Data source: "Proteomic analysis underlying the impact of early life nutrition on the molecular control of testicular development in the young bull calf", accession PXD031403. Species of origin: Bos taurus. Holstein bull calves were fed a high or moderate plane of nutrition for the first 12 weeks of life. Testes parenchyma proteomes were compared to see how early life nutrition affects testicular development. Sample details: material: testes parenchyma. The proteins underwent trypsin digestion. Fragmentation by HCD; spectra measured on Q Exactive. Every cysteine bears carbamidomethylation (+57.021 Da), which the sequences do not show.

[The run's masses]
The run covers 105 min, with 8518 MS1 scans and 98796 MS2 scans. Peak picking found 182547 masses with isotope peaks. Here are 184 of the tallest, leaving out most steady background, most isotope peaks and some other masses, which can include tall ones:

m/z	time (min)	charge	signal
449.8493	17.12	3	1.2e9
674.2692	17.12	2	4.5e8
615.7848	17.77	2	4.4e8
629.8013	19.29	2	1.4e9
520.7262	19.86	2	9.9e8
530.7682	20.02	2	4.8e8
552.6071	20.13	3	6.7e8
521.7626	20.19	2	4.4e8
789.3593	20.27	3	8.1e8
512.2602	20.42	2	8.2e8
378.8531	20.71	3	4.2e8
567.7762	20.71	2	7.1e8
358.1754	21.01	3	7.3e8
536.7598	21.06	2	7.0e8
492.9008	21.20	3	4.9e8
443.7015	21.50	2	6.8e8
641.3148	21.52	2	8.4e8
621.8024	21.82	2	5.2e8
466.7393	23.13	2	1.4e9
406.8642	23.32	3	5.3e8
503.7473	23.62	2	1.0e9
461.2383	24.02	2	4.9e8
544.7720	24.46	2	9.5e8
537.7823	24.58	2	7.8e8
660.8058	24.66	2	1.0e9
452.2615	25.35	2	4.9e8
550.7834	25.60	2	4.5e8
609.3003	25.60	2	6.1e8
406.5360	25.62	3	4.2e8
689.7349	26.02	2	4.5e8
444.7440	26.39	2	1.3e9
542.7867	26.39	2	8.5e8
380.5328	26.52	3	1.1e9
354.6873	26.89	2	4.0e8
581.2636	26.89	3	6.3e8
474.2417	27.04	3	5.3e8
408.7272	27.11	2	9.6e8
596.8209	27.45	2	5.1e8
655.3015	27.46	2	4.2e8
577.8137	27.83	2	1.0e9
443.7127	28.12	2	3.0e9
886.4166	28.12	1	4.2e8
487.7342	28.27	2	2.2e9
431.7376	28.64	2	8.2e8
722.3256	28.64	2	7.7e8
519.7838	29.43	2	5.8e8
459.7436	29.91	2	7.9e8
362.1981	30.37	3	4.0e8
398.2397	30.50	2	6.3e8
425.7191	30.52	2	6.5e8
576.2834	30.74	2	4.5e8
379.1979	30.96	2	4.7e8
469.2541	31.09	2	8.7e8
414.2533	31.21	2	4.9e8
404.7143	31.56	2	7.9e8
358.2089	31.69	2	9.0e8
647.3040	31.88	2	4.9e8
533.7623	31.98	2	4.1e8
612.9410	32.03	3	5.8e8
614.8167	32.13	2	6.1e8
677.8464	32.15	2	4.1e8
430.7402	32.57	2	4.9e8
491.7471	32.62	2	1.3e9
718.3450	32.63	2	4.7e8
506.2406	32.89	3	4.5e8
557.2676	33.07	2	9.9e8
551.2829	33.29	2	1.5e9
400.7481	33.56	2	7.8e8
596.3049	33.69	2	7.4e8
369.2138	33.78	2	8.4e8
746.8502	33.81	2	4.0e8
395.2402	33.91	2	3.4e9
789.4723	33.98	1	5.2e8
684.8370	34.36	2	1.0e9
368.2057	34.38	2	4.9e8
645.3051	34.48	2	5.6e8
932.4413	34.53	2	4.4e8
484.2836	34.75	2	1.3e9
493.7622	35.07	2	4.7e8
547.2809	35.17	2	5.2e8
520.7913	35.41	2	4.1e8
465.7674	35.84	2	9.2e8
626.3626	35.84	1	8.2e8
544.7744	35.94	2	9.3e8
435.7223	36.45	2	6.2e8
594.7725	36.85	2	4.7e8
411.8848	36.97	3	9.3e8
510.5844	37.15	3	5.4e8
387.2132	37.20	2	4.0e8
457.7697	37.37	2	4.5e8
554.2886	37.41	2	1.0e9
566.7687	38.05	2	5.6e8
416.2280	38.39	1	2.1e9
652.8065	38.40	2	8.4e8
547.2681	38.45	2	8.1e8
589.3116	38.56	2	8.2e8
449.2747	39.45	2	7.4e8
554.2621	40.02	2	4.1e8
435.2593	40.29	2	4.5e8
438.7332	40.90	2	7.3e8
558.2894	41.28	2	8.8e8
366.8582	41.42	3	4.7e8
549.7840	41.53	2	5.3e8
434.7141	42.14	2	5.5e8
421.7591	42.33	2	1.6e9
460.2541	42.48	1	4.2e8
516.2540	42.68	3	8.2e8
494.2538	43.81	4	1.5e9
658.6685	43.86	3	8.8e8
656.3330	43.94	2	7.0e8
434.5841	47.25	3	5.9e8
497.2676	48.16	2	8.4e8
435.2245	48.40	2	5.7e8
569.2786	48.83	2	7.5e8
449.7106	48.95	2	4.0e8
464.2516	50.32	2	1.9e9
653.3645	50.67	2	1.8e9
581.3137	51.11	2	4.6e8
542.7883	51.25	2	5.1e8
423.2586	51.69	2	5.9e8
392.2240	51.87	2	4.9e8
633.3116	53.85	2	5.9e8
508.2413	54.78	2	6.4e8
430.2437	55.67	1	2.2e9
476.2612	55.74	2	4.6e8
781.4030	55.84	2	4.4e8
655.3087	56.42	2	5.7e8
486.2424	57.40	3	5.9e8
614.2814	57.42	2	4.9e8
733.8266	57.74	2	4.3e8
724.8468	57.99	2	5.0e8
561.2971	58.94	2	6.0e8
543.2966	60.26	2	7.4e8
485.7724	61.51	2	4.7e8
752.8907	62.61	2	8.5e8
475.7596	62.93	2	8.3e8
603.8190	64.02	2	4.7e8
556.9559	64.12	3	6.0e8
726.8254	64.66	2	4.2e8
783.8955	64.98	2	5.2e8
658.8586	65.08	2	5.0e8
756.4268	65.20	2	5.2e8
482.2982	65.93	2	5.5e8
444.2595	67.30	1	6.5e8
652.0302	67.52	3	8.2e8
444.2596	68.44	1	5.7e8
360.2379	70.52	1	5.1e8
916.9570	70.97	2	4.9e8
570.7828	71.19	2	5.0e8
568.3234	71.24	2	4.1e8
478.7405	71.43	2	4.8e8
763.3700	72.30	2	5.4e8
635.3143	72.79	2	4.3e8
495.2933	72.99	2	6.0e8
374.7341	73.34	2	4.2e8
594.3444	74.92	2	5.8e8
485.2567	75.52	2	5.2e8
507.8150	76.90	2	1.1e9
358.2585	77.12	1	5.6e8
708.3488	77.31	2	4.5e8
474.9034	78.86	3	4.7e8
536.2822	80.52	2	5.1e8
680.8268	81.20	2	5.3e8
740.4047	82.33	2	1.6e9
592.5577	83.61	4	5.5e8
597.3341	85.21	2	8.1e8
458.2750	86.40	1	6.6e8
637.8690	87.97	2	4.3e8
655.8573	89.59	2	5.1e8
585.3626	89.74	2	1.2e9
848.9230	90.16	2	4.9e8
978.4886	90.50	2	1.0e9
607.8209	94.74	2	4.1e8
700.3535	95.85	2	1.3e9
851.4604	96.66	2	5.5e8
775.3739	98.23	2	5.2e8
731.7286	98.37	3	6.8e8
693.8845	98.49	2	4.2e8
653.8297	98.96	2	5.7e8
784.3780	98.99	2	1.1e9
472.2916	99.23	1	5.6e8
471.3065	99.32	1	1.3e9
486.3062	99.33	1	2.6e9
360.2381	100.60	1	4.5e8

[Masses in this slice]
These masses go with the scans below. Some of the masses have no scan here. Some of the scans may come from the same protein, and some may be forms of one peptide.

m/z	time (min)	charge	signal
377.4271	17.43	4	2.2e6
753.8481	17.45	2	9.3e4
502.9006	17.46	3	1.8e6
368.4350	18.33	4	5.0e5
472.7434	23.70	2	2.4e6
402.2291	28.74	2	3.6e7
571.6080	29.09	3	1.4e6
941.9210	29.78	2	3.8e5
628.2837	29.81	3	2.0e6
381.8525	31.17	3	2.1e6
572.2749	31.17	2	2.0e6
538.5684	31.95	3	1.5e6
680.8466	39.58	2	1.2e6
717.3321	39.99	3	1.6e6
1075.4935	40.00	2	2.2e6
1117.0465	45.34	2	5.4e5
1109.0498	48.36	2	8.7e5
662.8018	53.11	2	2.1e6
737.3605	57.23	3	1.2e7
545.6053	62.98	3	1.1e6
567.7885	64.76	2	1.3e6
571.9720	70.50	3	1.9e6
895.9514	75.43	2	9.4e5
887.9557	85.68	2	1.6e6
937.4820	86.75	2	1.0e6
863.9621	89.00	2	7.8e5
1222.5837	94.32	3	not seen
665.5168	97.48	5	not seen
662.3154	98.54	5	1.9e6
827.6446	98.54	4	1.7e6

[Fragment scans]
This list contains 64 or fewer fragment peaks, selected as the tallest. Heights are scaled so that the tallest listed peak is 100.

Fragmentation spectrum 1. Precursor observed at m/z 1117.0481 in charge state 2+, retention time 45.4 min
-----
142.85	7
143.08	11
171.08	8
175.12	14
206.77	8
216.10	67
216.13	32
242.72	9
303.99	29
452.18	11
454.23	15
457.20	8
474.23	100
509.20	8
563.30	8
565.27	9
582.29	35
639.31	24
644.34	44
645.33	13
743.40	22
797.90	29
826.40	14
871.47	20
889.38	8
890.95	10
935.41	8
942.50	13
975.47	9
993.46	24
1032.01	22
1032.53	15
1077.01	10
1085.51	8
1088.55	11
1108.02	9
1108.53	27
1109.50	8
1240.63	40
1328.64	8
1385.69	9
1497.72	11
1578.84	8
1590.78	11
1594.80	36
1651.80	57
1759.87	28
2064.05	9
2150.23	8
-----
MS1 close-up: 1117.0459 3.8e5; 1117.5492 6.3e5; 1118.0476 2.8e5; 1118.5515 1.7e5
Sequence: GP[Oxidation]P[Oxidation]GLQGPP[Oxidation]GSP[Oxidation]GQAGAVGIP[Oxidation]GER (75%)
Source protein: EMI domain containing 1 (EMID1, A0AAA9SKR0), if the peptide is right
Peak annotations: 143.08 [a(2)], 171.08 [b(2)], 175.12 [y(1)], 454.23 [b(5)], 457.20 [y(4)-NH3], 474.23 [y(4)], 565.27 [b(6)-NH3], 582.29 [b(6)], 639.31 [b(7)], 644.34 [y(6)], 743.40 [y(7)], 797.90 [y(17)^2], 826.40 [y(18)^2], 871.47 [y(9)], 942.50 [y(10)], 993.46 [b(11)], 1032.01 [y(22)^2], 1088.55 [y(23)^2], 1108.53 [p-NH3^2], 1240.63 [y(13)], 1497.72 [y(16)], 1594.80 [y(17)], 1651.80 [y(18)], 1759.87 [b(20)]

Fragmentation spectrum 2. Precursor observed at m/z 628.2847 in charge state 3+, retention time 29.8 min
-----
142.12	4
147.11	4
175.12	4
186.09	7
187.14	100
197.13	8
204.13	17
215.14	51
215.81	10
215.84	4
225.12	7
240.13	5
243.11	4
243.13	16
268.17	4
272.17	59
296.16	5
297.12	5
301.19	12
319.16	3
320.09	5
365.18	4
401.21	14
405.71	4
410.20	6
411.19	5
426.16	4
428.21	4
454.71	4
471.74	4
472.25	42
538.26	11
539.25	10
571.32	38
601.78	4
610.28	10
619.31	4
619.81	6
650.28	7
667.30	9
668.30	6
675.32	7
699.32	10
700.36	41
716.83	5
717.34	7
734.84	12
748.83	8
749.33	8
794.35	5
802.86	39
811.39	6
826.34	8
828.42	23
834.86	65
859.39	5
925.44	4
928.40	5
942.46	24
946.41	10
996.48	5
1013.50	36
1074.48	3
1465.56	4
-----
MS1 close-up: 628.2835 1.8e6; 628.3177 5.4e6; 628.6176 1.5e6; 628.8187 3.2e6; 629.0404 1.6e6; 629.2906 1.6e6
Sequence: TIGDM[Oxidation]FQNQDRNQDGK (99%)
Source protein: Peptidyl-prolyl cis-trans isomerase FKBP10 (FKBP10, Q2HJ89)
Peak annotations: 147.11 [y(1)], 187.14 [a(2)], 197.13 [b(2)-H2O], 204.13 [y(2)], 215.14 [b(2)], 319.16 [y(3)], 320.09 [int(GDM[Oxidation])], 601.78 [y(10)^2], 675.32 [y(11)^2], 716.83 [y(12)-CH4SO^2], 748.83 [y(12)^2], 749.33 [y(12)^2 13C], 802.86 [y(14)-CH4SO^2], 826.34 [y(14)-NH3^2], 834.86 [y(14)^2], 859.39 [b(8)-CH4SO]
Likely interfering peptide: ELANQEVAEPR (2+), giving 175.12 [y(1)], 243.13 [b(2)], 272.17 [y(2)], 401.21 [y(3)], 428.21 [b(4)], 472.25 [y(4)], 571.32 [y(5)], 700.36 [y(6)], 828.42 [y(7)], 942.46 [y(8)], 1013.50 [y(9)]

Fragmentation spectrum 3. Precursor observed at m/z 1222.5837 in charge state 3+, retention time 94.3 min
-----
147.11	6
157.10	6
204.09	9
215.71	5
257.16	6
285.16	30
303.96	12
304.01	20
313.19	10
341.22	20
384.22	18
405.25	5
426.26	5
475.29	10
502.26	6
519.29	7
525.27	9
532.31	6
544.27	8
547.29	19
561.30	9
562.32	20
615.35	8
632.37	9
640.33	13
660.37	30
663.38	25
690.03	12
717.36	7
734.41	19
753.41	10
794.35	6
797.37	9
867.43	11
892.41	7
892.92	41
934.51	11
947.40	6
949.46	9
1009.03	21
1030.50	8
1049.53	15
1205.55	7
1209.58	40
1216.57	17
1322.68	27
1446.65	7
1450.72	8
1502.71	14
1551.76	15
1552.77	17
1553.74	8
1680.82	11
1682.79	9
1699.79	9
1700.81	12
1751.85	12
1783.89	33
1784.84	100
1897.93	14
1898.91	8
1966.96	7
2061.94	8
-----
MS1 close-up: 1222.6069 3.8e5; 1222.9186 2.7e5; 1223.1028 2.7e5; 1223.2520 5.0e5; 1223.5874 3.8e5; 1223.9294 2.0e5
Sequence: LPSKPETPFEESDEIGSAAETQLCDSLATSSLQK (90%)
Source protein: PPFIA binding protein 1 (PPFIBP1, A0A3Q1LXE1)
Peak annotations: 147.11 [y(1)], 257.16 [y(2)-H2O], 313.19 [int(PSK)], 426.26 [b(4)], 475.29 [y(4)], 525.27 [y(10)^2], 562.32 [y(5)], 640.33 [int(PSKPET)], 663.38 [y(6)], 717.36 [y(7)-NH3], 734.41 [y(7)], 753.41 [b(7)], 867.43 [y(16)-H2O^2], 934.51 [y(9)], 1049.53 [y(10)], 1209.58 [y(11)], 1216.57 [p-H2O^3], 1322.68 [y(12)], 1450.72 [y(13)], 1551.76 [y(14)], 1552.77 [y(14) 13C], 1680.82 [y(15)], 1682.79 [b(15)-NH3], 1699.79 [b(15)], 1700.81 [b(15) 13C], 1751.85 [y(16)], 1966.96 [y(19)]

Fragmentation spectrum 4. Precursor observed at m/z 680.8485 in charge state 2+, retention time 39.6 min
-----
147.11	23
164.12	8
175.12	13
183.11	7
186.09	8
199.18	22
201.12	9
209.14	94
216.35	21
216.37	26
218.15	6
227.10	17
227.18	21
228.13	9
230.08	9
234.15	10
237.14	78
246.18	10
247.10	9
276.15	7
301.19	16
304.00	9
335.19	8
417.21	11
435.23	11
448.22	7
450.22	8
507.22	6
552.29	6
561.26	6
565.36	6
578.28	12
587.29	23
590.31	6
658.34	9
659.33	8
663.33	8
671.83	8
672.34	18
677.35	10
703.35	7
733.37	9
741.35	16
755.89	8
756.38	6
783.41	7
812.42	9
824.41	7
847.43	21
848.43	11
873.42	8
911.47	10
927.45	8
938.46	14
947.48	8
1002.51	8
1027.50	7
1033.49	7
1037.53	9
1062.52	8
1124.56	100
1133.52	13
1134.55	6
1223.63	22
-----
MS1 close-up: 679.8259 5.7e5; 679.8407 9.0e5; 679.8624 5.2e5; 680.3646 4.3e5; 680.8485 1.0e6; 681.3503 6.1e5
Sequence: HVSVNFVQDTSK (99%)
Source protein: Tensin 3 (TNS3, A0A3Q1MGZ2)
Peak annotations: 147.11 [y(1)], 209.14 [a(2)], 228.13 [int(VQ)], 234.15 [y(2)], 237.14 [b(2)], 335.19 [y(3)], 448.22 [int(SVNF)], 450.22 [y(4)], 561.26 [y(5)-NH3], 578.28 [y(5)], 659.33 [y(6)-H2O], 672.34 [p-NH3^2], 677.35 [y(6)], 783.41 [b(7)], 824.41 [y(7)], 911.47 [b(8)], 938.46 [y(8)], 1037.53 [y(9)], 1124.56 [y(10)], 1223.63 [y(11)]

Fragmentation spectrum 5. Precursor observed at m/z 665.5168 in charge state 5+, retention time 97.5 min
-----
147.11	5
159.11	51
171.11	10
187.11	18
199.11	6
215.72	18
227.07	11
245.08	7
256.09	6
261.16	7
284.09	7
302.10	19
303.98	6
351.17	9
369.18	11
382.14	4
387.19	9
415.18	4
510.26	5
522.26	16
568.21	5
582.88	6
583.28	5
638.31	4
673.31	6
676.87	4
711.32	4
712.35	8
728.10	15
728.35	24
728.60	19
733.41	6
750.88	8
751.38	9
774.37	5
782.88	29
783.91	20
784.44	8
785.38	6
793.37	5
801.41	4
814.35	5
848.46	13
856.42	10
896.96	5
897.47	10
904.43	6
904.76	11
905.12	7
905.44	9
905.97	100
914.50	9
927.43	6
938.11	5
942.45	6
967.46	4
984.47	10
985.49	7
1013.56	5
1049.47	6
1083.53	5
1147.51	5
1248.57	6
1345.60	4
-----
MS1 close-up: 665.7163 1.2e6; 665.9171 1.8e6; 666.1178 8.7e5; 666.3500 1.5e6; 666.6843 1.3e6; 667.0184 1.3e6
Sequence: EDGLPTGYLFVWHEDPPAHLFEHM[Oxidation]DLNK (90%)
Source protein: Peptidyl-prolyl cis-trans isomerase FKBP10 (FKBP10, Q2HJ89)
Peak annotations: 147.11 [y(1)], 227.07 [b(2)-H2O], 245.08 [b(2)], 261.16 [y(2)], 284.09 [b(3)-H2O], 302.10 [b(3)], 382.14 [int(HED)], 387.19 [y(6)^2], 415.18 [b(4)], 522.26 [y(13)^3], 568.21 [int(WHED)], 711.32 [y(17)^3], 750.88 [y(13)-CH4SO^2], 751.38 [y(13)-CH4SO^2 13C], 774.37 [y(13)-NH3^2], 782.88 [y(13)^2], 793.37 [y(19)^3], 904.43 [y(22)^3], 904.76 [y(22)^3 13C], 938.11 [y(23)^3], 1049.47 [y(8)]
Likely interfering peptide: SVDETLRLVQAFQFTDK (3+), giving 187.11 [b(2)], 510.26 [y(4)], 638.31 [y(5)], 785.38 [y(6)], 801.41 [b(7)], 856.42 [y(7)], 914.50 [b(8)], 1013.56 [b(9)]

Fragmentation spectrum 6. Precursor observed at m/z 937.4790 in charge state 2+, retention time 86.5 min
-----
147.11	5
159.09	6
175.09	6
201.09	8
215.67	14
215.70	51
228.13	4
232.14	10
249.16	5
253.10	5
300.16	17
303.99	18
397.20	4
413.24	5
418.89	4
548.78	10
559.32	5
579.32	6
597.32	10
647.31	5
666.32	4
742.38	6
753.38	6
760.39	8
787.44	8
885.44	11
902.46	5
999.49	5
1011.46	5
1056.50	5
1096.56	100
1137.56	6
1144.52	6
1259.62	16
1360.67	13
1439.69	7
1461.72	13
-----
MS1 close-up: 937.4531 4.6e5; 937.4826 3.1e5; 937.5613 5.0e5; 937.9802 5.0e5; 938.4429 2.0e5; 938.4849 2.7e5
Sequence: EAVITTYPPDLDVIDGR (99%)
Source protein: Tensin 3 (TNS3, A0A3Q1MGZ2)
Peak annotations: 201.09 [b(2)], 232.14 [y(2)], 300.16 [b(3)], 413.24 [b(4)], 548.78 [y(10)^2], 559.32 [y(5)], 597.32 [b(6)-H2O], 760.39 [b(7)-H2O], 787.44 [y(7)], 885.44 [y(8)-NH3], 902.46 [y(8)], 999.49 [y(9)], 1096.56 [y(10)], 1259.62 [y(11)], 1360.67 [y(12)], 1461.72 [y(13)]

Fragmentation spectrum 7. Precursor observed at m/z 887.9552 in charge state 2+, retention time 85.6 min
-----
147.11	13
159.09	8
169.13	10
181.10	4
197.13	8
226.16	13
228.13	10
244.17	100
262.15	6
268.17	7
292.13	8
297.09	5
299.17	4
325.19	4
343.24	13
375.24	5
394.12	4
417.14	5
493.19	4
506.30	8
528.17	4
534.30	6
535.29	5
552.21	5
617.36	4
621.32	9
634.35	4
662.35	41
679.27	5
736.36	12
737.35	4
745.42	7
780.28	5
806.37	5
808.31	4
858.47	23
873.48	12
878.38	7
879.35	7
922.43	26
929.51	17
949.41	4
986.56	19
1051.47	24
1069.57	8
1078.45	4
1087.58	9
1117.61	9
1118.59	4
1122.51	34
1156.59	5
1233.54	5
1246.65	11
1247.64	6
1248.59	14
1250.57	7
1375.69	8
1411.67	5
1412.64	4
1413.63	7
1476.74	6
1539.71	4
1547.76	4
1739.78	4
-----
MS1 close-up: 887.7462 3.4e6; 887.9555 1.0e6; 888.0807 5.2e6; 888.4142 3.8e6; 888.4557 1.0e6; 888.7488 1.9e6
Sequence: LNATEEMLQQELLSR (99%)
Source protein: PPFIA binding protein 1 (PPFIBP1, A0A3Q1LXE1)
Peak annotations: 228.13 [b(2)], 262.15 [y(2)], 299.17 [b(3)], 375.24 [y(3)], 617.36 [y(5)], 745.42 [y(6)], 873.48 [y(7)], 986.56 [y(8)], 1117.61 [y(9)], 1246.65 [y(10)], 1375.69 [y(11)], 1476.74 [y(12)], 1547.76 [y(13)]

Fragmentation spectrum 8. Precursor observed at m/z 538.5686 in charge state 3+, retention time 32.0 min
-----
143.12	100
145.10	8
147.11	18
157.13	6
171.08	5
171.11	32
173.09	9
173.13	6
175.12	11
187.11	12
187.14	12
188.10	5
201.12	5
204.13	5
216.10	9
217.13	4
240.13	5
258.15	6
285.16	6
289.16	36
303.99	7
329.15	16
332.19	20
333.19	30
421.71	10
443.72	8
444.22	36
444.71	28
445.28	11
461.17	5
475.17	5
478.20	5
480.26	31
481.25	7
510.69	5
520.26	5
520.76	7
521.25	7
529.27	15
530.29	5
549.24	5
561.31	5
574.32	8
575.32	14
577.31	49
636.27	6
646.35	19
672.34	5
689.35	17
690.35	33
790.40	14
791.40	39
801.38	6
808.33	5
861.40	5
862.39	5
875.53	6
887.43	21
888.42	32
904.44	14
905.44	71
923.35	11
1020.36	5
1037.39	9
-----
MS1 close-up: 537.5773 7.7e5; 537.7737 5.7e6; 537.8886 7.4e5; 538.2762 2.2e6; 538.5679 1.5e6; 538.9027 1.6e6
Sequence: APGHDASGDDNPFGTR (99%)
Source protein: PPFIA binding protein 1 (PPFIBP1, A0A3Q1LXE1)
Peak annotations: 175.12 [y(1)], 216.10 [int(ASG)], 289.16 [y(5)^2], 333.19 [y(3)], 478.20 [b(5)], 480.26 [y(4)], 510.69 [b(11)-NH3^2], 549.24 [b(6)], 577.31 [y(5)], 636.27 [b(7)], 808.33 [b(9)], 923.35 [b(10)], 1020.36 [b(11)-NH3], 1037.39 [b(11)]

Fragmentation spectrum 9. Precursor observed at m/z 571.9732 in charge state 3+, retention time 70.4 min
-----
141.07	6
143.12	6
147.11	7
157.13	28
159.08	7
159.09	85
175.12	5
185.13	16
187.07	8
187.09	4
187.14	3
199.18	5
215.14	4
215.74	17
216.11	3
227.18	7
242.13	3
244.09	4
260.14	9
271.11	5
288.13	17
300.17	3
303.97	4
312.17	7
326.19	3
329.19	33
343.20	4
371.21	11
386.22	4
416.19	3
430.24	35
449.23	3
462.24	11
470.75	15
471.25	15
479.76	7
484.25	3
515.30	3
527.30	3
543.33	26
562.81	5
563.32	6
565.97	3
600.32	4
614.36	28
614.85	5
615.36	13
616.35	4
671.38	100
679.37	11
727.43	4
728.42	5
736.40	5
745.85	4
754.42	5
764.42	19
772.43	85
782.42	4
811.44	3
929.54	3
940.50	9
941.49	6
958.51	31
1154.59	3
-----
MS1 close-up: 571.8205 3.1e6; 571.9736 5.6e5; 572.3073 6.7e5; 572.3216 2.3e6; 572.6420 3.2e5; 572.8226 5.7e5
Sequence: GEGIEILDRDIEVQK (90%)
Source protein: a variant or close relative of PPFIA binding protein 1 (PPFIBP1, A0A3Q1LXE1)
Peak annotations: 147.11 [y(1)], 159.08 [a(2)], 187.07 [b(2)], 244.09 [b(3)], 300.17 [y(5)-NH3^2], 565.97 [p-H2O^3], 614.85 [y(10)^2], 679.37 [y(11)^2], 764.42 [y(13)^2]
Likely interfering peptide: ALWTGALTPGR (2+), giving 175.12 [y(1)], 185.13 [b(2)], 329.19 [y(3)], 371.21 [b(3)], 430.24 [y(4)], 543.33 [y(5)], 614.36 [y(6)], 671.38 [y(7)], 772.43 [y(8)], 958.51 [y(9)]

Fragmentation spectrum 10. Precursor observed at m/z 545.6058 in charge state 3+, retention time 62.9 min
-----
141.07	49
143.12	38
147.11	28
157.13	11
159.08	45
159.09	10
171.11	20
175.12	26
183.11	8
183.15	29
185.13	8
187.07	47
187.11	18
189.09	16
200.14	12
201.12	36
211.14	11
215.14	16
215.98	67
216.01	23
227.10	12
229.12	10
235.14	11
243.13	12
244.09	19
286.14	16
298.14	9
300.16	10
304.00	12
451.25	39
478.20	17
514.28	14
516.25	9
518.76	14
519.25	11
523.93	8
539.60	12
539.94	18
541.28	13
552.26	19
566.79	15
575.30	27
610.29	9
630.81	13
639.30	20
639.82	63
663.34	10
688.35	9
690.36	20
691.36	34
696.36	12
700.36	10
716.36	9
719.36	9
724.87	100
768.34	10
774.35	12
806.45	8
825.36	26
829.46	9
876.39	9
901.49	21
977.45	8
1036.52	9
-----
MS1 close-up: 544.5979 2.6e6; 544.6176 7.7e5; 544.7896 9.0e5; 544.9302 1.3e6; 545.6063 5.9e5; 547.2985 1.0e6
Sequence: GEGIEILDRDENFK (90%)
Source protein: PPFIA binding protein 1 (PPFIBP1, A0A3Q1LXE1)
Peak annotations: 147.11 [y(1)], 159.08 [a(2)], 187.07 [b(2)], 244.09 [b(3)], 300.16 [int(EGI)], 518.76 [y(8)^2], 519.25 [y(4)-H2O], 539.60 [p-H2O^3], 539.94 [p-H2O^3 13C], 566.79 [y(9)-NH3^2], 575.30 [y(9)^2], 630.81 [y(10)-H2O^2], 639.82 [y(10)^2], 696.36 [y(11)^2], 716.36 [y(12)-NH3^2], 724.87 [y(12)^2]

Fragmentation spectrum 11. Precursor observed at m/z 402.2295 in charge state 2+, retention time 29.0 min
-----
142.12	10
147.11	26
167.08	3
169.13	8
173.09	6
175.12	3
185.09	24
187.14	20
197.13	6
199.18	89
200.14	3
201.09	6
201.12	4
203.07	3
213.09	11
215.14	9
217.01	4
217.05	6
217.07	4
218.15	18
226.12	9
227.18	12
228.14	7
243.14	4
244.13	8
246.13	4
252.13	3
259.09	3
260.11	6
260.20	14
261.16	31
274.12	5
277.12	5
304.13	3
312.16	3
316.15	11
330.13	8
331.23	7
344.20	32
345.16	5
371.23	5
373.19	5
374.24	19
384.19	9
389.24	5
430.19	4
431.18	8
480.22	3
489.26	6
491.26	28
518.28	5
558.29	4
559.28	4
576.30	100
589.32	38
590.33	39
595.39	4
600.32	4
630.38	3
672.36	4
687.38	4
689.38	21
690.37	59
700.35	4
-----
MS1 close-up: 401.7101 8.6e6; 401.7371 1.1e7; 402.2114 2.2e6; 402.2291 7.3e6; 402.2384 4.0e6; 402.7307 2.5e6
Sequence: ITAEELK (60%); or LTAEEIK (30%); or ITAEEIK (5%)
These differ only by I and L, which have the same mass.
Source protein: Peptidyl-prolyl cis-trans isomerase FKBP10 (FKBP10, Q2HJ89) (or a close relative)
Peak annotations, taking the likeliest candidate: 147.11 [y(1)], 187.14 [a(2)], 197.13 [b(2)-H2O], 215.14 [b(2)], 260.20 [y(2)], 330.13 [int(AEE)], 371.23 [y(3)-H2O], 389.24 [y(3)], 431.18 [int(TAEE)], 518.28 [y(4)], 589.32 [y(5)], 672.36 [y(6)-H2O], 690.37 [y(6)]
Likely interfering peptide: DPVCLAK (2+), giving 213.09 [b(2)], 218.15 [y(2)], 312.16 [b(3)], 331.23 [y(3)], 491.26 [y(4)], 590.33 [y(5)], 687.38 [y(6)]

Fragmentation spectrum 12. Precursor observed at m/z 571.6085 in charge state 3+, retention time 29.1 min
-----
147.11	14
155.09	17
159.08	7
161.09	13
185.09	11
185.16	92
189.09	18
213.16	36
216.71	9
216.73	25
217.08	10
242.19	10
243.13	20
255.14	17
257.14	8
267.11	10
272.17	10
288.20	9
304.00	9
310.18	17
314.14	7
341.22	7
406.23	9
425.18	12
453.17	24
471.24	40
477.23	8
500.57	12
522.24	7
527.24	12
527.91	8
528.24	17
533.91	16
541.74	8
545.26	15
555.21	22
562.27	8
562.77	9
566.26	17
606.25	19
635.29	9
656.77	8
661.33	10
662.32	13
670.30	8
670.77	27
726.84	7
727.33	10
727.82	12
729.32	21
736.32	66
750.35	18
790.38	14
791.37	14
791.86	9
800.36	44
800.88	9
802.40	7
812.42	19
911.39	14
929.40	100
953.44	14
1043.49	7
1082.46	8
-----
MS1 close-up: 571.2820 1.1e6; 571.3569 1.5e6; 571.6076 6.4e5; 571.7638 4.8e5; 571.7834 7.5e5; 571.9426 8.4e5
Sequence: LKSDEDQDRVHEEL (99%)
Source protein: Peptidyl-prolyl cis-trans isomerase FKBP10 (FKBP10, Q2HJ89)
Peak annotations: 242.19 [b(2)], 243.13 [y(2)-H2O], 527.24 [y(4)], 533.91 [y(13)^3], 635.29 [y(10)^2], 662.32 [b(11)^2], 670.30 [b(6)-H2O], 726.84 [b(12)^2], 727.33 [y(12)-H2O^2], 727.82 [y(12)-H2O^2 13C], 736.32 [y(12)^2], 791.37 [b(13)^2], 791.86 [y(13)-NH3^2], 800.36 [y(13)^2]

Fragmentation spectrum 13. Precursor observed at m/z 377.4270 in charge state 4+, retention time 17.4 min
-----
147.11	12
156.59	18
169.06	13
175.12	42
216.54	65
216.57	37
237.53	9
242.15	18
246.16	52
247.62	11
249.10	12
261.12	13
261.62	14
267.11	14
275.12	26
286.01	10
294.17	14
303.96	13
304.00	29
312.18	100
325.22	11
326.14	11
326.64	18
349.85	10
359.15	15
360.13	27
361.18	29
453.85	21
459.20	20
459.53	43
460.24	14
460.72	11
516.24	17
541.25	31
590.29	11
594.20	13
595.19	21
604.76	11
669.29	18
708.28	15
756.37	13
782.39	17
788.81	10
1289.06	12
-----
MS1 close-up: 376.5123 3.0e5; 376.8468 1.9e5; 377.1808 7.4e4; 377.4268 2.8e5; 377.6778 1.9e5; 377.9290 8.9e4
Sequence: IQGCEHLQNDHR (99%)
Source protein: Tensin 3 (TNS3, A0A3Q1MGZ2)
Peak annotations: 156.59 [y(2)^2], 175.12 [y(1)], 242.15 [b(2)], 294.17 [y(2)-H2O], 312.18 [y(2)], 326.64 [y(5)-NH3^2], 459.20 [b(4)], 541.25 [y(4)], 604.76 [y(9)^2], 708.28 [b(6)-NH3], 782.39 [y(6)]

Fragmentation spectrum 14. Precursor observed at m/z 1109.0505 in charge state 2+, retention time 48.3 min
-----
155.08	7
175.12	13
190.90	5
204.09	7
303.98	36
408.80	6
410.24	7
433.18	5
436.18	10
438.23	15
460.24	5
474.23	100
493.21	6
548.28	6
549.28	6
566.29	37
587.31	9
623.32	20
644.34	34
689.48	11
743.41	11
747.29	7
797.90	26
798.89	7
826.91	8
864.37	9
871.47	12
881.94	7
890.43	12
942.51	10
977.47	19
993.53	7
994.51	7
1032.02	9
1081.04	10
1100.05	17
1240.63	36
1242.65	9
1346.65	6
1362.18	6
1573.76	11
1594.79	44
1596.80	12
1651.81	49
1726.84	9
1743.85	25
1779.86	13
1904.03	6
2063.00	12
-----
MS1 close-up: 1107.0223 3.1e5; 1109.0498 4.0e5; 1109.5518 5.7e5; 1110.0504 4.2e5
Sequence: GPP[Oxidation]GLQGPP[Oxidation]GSP[Oxidation]GQAGAVGIP[Oxidation]GER (70%)
Source protein: EMI domain containing 1 (EMID1, A0AAA9SKR0), if the peptide is right
Peak annotations: 155.08 [b(2)], 175.12 [y(1)], 410.24 [a(5)], 438.23 [b(5)], 474.23 [y(4)], 548.28 [b(6)-H2O], 549.28 [b(6)-NH3], 566.29 [b(6)], 587.31 [y(5)], 623.32 [b(7)], 644.34 [y(6)], 743.41 [y(7)], 797.90 [y(17)^2], 871.47 [y(9)], 890.43 [b(10)], 942.51 [y(10)], 977.47 [b(11)], 1032.02 [y(22)^2], 1100.05 [p-H2O^2], 1240.63 [y(13)], 1346.65 [b(15)], 1573.76 [b(18)], 1594.79 [y(17)], 1651.81 [y(18)], 1726.84 [b(20)-NH3], 1743.85 [b(20)], 1779.86 [y(19)], 2063.00 [y(22)]

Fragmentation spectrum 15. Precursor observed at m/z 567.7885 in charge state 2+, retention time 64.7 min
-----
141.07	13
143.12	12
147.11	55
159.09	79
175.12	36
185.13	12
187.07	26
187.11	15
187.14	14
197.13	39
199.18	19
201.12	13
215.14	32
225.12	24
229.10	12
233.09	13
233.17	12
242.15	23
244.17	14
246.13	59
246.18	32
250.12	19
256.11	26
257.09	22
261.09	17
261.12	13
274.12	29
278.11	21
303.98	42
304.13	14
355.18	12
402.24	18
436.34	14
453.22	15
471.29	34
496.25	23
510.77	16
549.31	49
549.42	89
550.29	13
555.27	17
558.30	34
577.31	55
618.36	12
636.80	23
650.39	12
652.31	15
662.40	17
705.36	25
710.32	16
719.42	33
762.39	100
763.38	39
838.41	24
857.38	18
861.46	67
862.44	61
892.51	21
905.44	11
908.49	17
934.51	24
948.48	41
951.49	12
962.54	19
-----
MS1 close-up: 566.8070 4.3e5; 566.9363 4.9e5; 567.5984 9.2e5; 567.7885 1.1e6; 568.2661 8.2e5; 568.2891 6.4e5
Sequence: WSVGGAPFSAR (99%)
Source protein: EMI domain containing 1 (EMID1, A0AAA9SKR0)
Peak annotations: 159.09 [imm. W], 175.12 [y(1)], 246.13 [a(2)], 256.11 [b(2)-H2O], 274.12 [b(2)], 355.18 [b(3)-H2O], 577.31 [y(5)], 705.36 [y(7)], 762.39 [y(8)], 861.46 [y(9)], 948.48 [y(10)]

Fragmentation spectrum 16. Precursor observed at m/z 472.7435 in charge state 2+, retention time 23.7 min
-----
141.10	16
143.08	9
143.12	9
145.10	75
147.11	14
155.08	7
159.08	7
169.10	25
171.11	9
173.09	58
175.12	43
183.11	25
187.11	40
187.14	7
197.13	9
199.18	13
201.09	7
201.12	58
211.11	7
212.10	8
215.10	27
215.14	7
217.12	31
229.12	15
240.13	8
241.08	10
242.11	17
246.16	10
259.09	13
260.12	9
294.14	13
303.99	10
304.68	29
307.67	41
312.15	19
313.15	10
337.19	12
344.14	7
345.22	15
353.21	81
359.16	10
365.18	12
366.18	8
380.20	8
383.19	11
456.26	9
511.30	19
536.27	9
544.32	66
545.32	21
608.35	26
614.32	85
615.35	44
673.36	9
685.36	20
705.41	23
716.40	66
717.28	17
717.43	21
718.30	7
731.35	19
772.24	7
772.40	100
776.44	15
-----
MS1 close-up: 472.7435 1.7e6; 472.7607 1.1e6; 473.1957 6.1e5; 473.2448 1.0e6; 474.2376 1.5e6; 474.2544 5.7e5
Sequence: TASAPNLDR (99%)
Source protein: PPFIA binding protein 1 (PPFIBP1, A0A3Q1LXE1)
Peak annotations: 145.10 [a(2)], 155.08 [b(2)-H2O], 173.09 [b(2)], 175.12 [y(1)], 242.11 [b(3)-H2O], 260.12 [b(3)], 307.67 [y(5)^2], 313.15 [b(4)-H2O], 614.32 [y(5)], 685.36 [y(6)], 772.40 [y(7)]

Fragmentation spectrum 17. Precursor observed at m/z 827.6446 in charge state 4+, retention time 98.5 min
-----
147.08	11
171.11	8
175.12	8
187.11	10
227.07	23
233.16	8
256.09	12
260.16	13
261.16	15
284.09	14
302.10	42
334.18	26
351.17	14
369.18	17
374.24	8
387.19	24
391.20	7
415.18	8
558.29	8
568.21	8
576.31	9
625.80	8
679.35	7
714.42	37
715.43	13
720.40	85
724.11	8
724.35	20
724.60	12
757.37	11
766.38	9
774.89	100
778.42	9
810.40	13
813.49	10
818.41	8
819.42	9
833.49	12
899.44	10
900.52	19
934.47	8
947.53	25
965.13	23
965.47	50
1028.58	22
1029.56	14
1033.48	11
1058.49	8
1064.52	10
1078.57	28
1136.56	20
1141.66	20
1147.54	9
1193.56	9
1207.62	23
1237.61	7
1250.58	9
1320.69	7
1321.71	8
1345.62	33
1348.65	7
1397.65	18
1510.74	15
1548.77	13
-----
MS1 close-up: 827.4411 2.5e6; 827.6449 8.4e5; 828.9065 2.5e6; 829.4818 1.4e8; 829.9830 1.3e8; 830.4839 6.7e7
Relative to scan 5, this peptide measures about 16.00 Da lighter. Recurring here: that scan's b(3), b(4) and y(2). Moved by the same mass, divided by the ion's charge: that scan's y(8) to 1033.48, y(13)^2 to 774.89.
Sequence: EDGLPTGYLFVWHEDPPAHLFEHMDLNK (90%)
Source protein: Peptidyl-prolyl cis-trans isomerase FKBP10 (FKBP10, Q2HJ89)
Peak annotations: 227.07 [b(2)-H2O], 261.16 [y(2)], 284.09 [b(3)-H2O], 302.10 [b(3)], 374.24 [y(3)], 387.19 [a(4)], 415.18 [b(4)], 679.35 [int(PTGYLF)], 757.37 [y(6)], 766.38 [y(13)-NH3^2], 774.89 [y(13)^2], 965.13 [y(24)^3], 965.47 [y(16)^2], 1033.48 [y(8)], 1058.49 [y(17)^2], 1548.77 [y(13)]
Likely interfering peptide: SVFLEMNIPYSVVR (2+), giving 175.12 [y(1)], 187.11 [b(2)], 334.18 [b(3)], 576.31 [b(5)], 720.40 [y(6)], 833.49 [y(7)], 934.47 [b(8)], 947.53 [y(8)], 1078.57 [y(9)], 1207.62 [y(10)]

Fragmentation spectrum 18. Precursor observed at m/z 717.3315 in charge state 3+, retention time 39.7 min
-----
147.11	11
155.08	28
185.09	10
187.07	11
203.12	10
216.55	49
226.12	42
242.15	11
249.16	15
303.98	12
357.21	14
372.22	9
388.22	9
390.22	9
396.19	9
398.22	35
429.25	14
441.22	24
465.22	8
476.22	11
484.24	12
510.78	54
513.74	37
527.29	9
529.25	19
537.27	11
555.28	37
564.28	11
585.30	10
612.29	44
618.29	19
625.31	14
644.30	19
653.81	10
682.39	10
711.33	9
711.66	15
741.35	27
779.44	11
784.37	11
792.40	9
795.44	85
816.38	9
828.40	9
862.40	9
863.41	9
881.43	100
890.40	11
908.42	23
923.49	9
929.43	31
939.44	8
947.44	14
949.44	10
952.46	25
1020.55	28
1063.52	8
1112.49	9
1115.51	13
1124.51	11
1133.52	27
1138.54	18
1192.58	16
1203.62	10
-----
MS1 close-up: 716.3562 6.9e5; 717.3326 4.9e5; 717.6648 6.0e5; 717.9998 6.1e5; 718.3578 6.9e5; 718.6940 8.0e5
Sequence: QQQM[Oxidation]VAAHQYSFAPDGEAR (90%)
Source protein: Tensin 3 (TNS3, A0A3Q1MGZ2)
Peak annotations: 644.30 [y(6)], 711.33 [p-H2O^3], 711.66 [p-NH3^3], 862.40 [y(8)], 863.41 [y(8) 13C], 947.44 [y(17)^2], 949.44 [y(9)], 1112.49 [y(10)]

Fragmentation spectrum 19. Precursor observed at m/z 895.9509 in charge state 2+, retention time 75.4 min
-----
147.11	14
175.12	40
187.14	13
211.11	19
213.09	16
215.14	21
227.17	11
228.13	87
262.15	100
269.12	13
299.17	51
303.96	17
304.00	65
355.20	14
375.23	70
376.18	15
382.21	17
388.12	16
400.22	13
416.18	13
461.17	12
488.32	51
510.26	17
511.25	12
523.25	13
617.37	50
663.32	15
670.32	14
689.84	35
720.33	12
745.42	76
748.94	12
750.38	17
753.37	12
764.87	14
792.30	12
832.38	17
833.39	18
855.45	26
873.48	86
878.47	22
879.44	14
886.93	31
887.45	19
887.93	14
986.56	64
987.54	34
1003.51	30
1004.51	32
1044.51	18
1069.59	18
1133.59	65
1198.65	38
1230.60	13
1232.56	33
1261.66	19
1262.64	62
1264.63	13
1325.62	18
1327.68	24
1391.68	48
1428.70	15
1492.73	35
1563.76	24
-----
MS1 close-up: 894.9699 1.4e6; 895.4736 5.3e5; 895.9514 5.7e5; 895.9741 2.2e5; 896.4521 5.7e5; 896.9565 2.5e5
Relative to scan 7, this peptide measures about 15.99 Da heavier. Shared peaks include scan 7's b(2), b(3), y(2), y(3), y(5), y(6), y(7) and y(8). Moved by the same mass: scan 7's y(9) to 1133.59, y(10) to 1262.64, y(11) to 1391.68, y(12) to 1492.73, y(13) to 1563.76.
Sequence: LNATEEM[Oxidation]LQQELLSR (99%)
Source protein: PPFIA binding protein 1 (PPFIBP1, A0A3Q1LXE1)
Peak annotations: 175.12 [y(1)], 211.11 [b(2)-NH3], 227.17 [int(LL)], 228.13 [b(2)], 262.15 [y(2)], 299.17 [b(3)], 375.23 [y(3)], 382.21 [b(4)-H2O], 400.22 [b(4)], 488.32 [y(4)], 511.25 [b(5)-H2O], 617.37 [y(5)], 745.42 [y(6)], 873.48 [y(7)], 986.56 [y(8)], 1133.59 [y(9)], 1198.65 [y(10)-CH4SO], 1262.64 [y(10)], 1327.68 [y(11)-CH4SO], 1391.68 [y(11)], 1492.73 [y(12)], 1563.76 [y(13)]

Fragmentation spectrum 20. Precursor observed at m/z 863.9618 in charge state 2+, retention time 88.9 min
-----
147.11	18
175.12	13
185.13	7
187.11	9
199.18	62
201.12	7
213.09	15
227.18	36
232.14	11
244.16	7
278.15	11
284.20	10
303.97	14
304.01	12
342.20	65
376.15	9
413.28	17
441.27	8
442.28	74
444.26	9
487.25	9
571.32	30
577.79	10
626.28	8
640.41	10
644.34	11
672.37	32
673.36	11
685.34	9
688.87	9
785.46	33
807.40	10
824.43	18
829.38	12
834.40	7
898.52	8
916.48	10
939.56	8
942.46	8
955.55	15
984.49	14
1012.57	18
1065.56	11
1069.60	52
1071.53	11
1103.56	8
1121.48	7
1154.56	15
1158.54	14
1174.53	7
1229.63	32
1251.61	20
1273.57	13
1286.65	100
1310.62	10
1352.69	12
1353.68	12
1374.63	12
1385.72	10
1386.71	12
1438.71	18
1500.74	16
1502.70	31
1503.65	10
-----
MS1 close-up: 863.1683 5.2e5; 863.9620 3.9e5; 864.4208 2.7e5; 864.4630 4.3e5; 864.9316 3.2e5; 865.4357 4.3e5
Sequence: ILDVGCGGGLLTEPLGR (99%)
Source protein: Ubiquinone biosynthesis O-methyltransferase, mitochondrial (COQ3, Q3T131)
Peak annotations: 175.12 [y(1)], 199.18 [a(2)], 227.18 [b(2)], 232.14 [y(2)], 284.20 [int(GLL)], 342.20 [b(3)], 413.28 [a(4)], 441.27 [b(4)], 442.28 [y(4)], 571.32 [y(5)], 672.37 [y(6)], 785.46 [y(7)], 829.38 [b(9)], 898.52 [y(8)], 942.46 [b(10)], 955.55 [y(9)], 1012.57 [y(10)], 1069.60 [y(11)], 1229.63 [y(12)], 1286.65 [y(13)], 1385.72 [y(14)], 1500.74 [y(15)]

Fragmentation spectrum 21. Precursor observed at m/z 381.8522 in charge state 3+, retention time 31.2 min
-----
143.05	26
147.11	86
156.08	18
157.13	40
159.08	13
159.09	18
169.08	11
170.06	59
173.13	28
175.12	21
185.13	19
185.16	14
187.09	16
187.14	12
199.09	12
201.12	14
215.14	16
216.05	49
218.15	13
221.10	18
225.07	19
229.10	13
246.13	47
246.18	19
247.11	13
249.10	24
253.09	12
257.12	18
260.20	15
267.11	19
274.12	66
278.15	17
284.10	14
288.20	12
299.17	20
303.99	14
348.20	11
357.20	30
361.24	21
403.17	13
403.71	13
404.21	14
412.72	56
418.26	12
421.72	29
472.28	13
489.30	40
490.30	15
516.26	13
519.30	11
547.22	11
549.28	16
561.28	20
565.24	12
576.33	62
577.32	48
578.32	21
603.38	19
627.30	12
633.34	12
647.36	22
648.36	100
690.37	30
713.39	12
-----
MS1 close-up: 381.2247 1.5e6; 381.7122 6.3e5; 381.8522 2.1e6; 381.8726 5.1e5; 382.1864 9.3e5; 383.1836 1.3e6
Sequence: DWEHSQTLK (99%)
Source protein: Macrophage scavenger receptor types I and II (MSR1, P21758)
Peak annotations: 147.11 [y(1)], 159.09 [imm. W], 260.20 [y(2)], 274.12 [a(2)], 284.10 [b(2)-H2O], 348.20 [y(6)-H2O^2], 357.20 [y(6)^2], 361.24 [y(3)], 412.72 [y(7)-H2O^2], 421.72 [y(7)^2], 472.28 [y(4)-NH3], 489.30 [y(4)], 576.33 [y(5)], 713.39 [y(6)]

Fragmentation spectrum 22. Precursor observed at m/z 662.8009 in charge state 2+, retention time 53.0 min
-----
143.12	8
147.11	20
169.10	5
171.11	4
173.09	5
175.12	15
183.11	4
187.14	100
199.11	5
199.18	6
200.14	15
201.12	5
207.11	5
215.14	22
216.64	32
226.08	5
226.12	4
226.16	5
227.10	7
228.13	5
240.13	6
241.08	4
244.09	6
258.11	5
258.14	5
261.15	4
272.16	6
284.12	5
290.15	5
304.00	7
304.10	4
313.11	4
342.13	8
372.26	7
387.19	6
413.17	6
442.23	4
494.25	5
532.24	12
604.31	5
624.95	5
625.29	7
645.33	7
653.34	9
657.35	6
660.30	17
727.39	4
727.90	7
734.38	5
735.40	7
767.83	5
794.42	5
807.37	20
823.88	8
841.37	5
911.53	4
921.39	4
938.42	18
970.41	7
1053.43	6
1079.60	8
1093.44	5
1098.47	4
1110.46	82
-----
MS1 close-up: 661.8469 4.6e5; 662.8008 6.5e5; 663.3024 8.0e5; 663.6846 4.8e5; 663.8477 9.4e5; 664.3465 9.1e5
Sequence: TIGDMFQNQDR (99%)
Source protein: Peptidyl-prolyl cis-trans isomerase FKBP10 (FKBP10, Q2HJ89)
Peak annotations: 143.12 [int(IG-CO)], 171.11 [int(IG)], 175.12 [y(1)], 187.14 [a(2)], 215.14 [b(2)], 244.09 [int(QD)], 272.16 [b(3)], 290.15 [y(2)], 304.10 [int(GDM)], 387.19 [b(4)], 532.24 [y(4)], 660.30 [y(5)], 807.37 [y(6)], 921.39 [y(7)-NH3], 938.42 [y(7)], 1053.43 [y(8)], 1093.44 [y(9)-NH3], 1110.46 [y(9)]

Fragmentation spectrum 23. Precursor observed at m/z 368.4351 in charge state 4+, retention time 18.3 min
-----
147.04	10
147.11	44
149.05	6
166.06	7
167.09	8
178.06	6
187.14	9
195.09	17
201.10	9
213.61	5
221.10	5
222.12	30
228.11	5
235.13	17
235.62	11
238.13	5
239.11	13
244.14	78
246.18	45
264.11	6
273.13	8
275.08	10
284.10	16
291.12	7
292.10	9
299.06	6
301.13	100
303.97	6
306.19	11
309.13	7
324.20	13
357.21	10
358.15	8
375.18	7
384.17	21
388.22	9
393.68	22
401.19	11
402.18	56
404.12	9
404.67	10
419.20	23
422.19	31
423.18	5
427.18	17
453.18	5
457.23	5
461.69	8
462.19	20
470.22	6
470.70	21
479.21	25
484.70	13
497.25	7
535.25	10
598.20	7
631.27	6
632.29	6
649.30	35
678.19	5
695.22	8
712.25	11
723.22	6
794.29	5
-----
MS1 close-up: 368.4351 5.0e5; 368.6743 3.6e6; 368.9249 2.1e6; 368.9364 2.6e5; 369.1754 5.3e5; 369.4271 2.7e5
Sequence: TDRTEEHLTPGSK (90%)
Source protein: Tensin 3 (TNS3, A0A3Q1MGZ2)
Peak annotations: 147.11 [y(1)], 358.15 [b(6)-NH3^2], 388.22 [y(4)], 457.23 [y(12)^3]

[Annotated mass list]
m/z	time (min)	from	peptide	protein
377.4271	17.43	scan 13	IQGCEHLQNDHR	TNS3
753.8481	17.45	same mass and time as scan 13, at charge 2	IQGCEHLQNDHR	TNS3
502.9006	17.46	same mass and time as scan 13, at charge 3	IQGCEHLQNDHR	TNS3
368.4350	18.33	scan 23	TDRTEEHLTPGSK	TNS3
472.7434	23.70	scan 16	TASAPNLDR	PPFIBP1
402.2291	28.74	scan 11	ITAEELK (I or L uncertain)	FKBP10 (or a close relative)
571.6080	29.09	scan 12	LKSDEDQDRVHEEL	FKBP10
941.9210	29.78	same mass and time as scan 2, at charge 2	TIGDM[Oxidation]FQNQDRNQDGK	FKBP10
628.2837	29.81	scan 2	TIGDM[Oxidation]FQNQDRNQDGK	FKBP10
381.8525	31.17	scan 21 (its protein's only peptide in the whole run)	DWEHSQTLK	MSR1 (rests on one peptide)
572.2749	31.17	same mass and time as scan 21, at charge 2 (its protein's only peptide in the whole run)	DWEHSQTLK	MSR1 (rests on one peptide)
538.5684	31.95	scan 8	APGHDASGDDNPFGTR	PPFIBP1
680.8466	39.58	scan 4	HVSVNFVQDTSK	TNS3
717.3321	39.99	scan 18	QQQM[Oxidation]VAAHQYSFAPDGEAR	TNS3
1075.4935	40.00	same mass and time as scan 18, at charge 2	QQQM[Oxidation]VAAHQYSFAPDGEAR	TNS3
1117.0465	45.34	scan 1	GP[Oxidation]P[Oxidation]GLQGPP[Oxidation]GSP[Oxidation]GQAGAVGIP[Oxidation]GER (uncertain)	EMID1, if the peptide is right
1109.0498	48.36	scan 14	GPP[Oxidation]GLQGPP[Oxidation]GSP[Oxidation]GQAGAVGIP[Oxidation]GER (uncertain)	EMID1, if the peptide is right
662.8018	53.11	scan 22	TIGDMFQNQDR	FKBP10
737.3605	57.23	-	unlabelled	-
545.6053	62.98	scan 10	GEGIEILDRDENFK	PPFIBP1
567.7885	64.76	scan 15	WSVGGAPFSAR	EMID1
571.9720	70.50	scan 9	GEGIEILDRDIEVQK	a variant or close relative of PPFIBP1
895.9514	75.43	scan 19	LNATEEM[Oxidation]LQQELLSR	PPFIBP1
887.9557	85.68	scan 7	LNATEEMLQQELLSR	PPFIBP1
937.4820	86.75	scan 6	EAVITTYPPDLDVIDGR	TNS3
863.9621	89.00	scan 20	ILDVGCGGGLLTEPLGR	COQ3
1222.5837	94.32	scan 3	LPSKPETPFEESDEIGSAAETQLCDSLATSSLQK	PPFIBP1
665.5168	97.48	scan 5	EDGLPTGYLFVWHEDPPAHLFEHM[Oxidation]DLNK	FKBP10
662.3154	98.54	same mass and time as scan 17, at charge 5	EDGLPTGYLFVWHEDPPAHLFEHMDLNK	FKBP10
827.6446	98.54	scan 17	EDGLPTGYLFVWHEDPPAHLFEHMDLNK	FKBP10

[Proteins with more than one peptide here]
- Scans 2, 5, 11, 12, 17 and 22: 5 peptides of Peptidyl-prolyl cis-trans isomerase FKBP10 (FKBP10, Q2HJ89). These scans cover residues 487-514 and 547-583 of its 583 residues. 1 of the peptides could also come from a close relative.
- Scans 3, 7, 8, 9, 10, 16 and 19: 6 peptides of PPFIA binding protein 1 (PPFIBP1, A0A3Q1LXE1) or of its close relatives.
- Scans 4, 6, 13, 18 and 23: 5 peptides of Tensin 3 (TNS3, A0A3Q1MGZ2). These scans cover residues 536-547, 633-645, 823-841, 1047-1063 and 1382-1393 of its 1668 residues.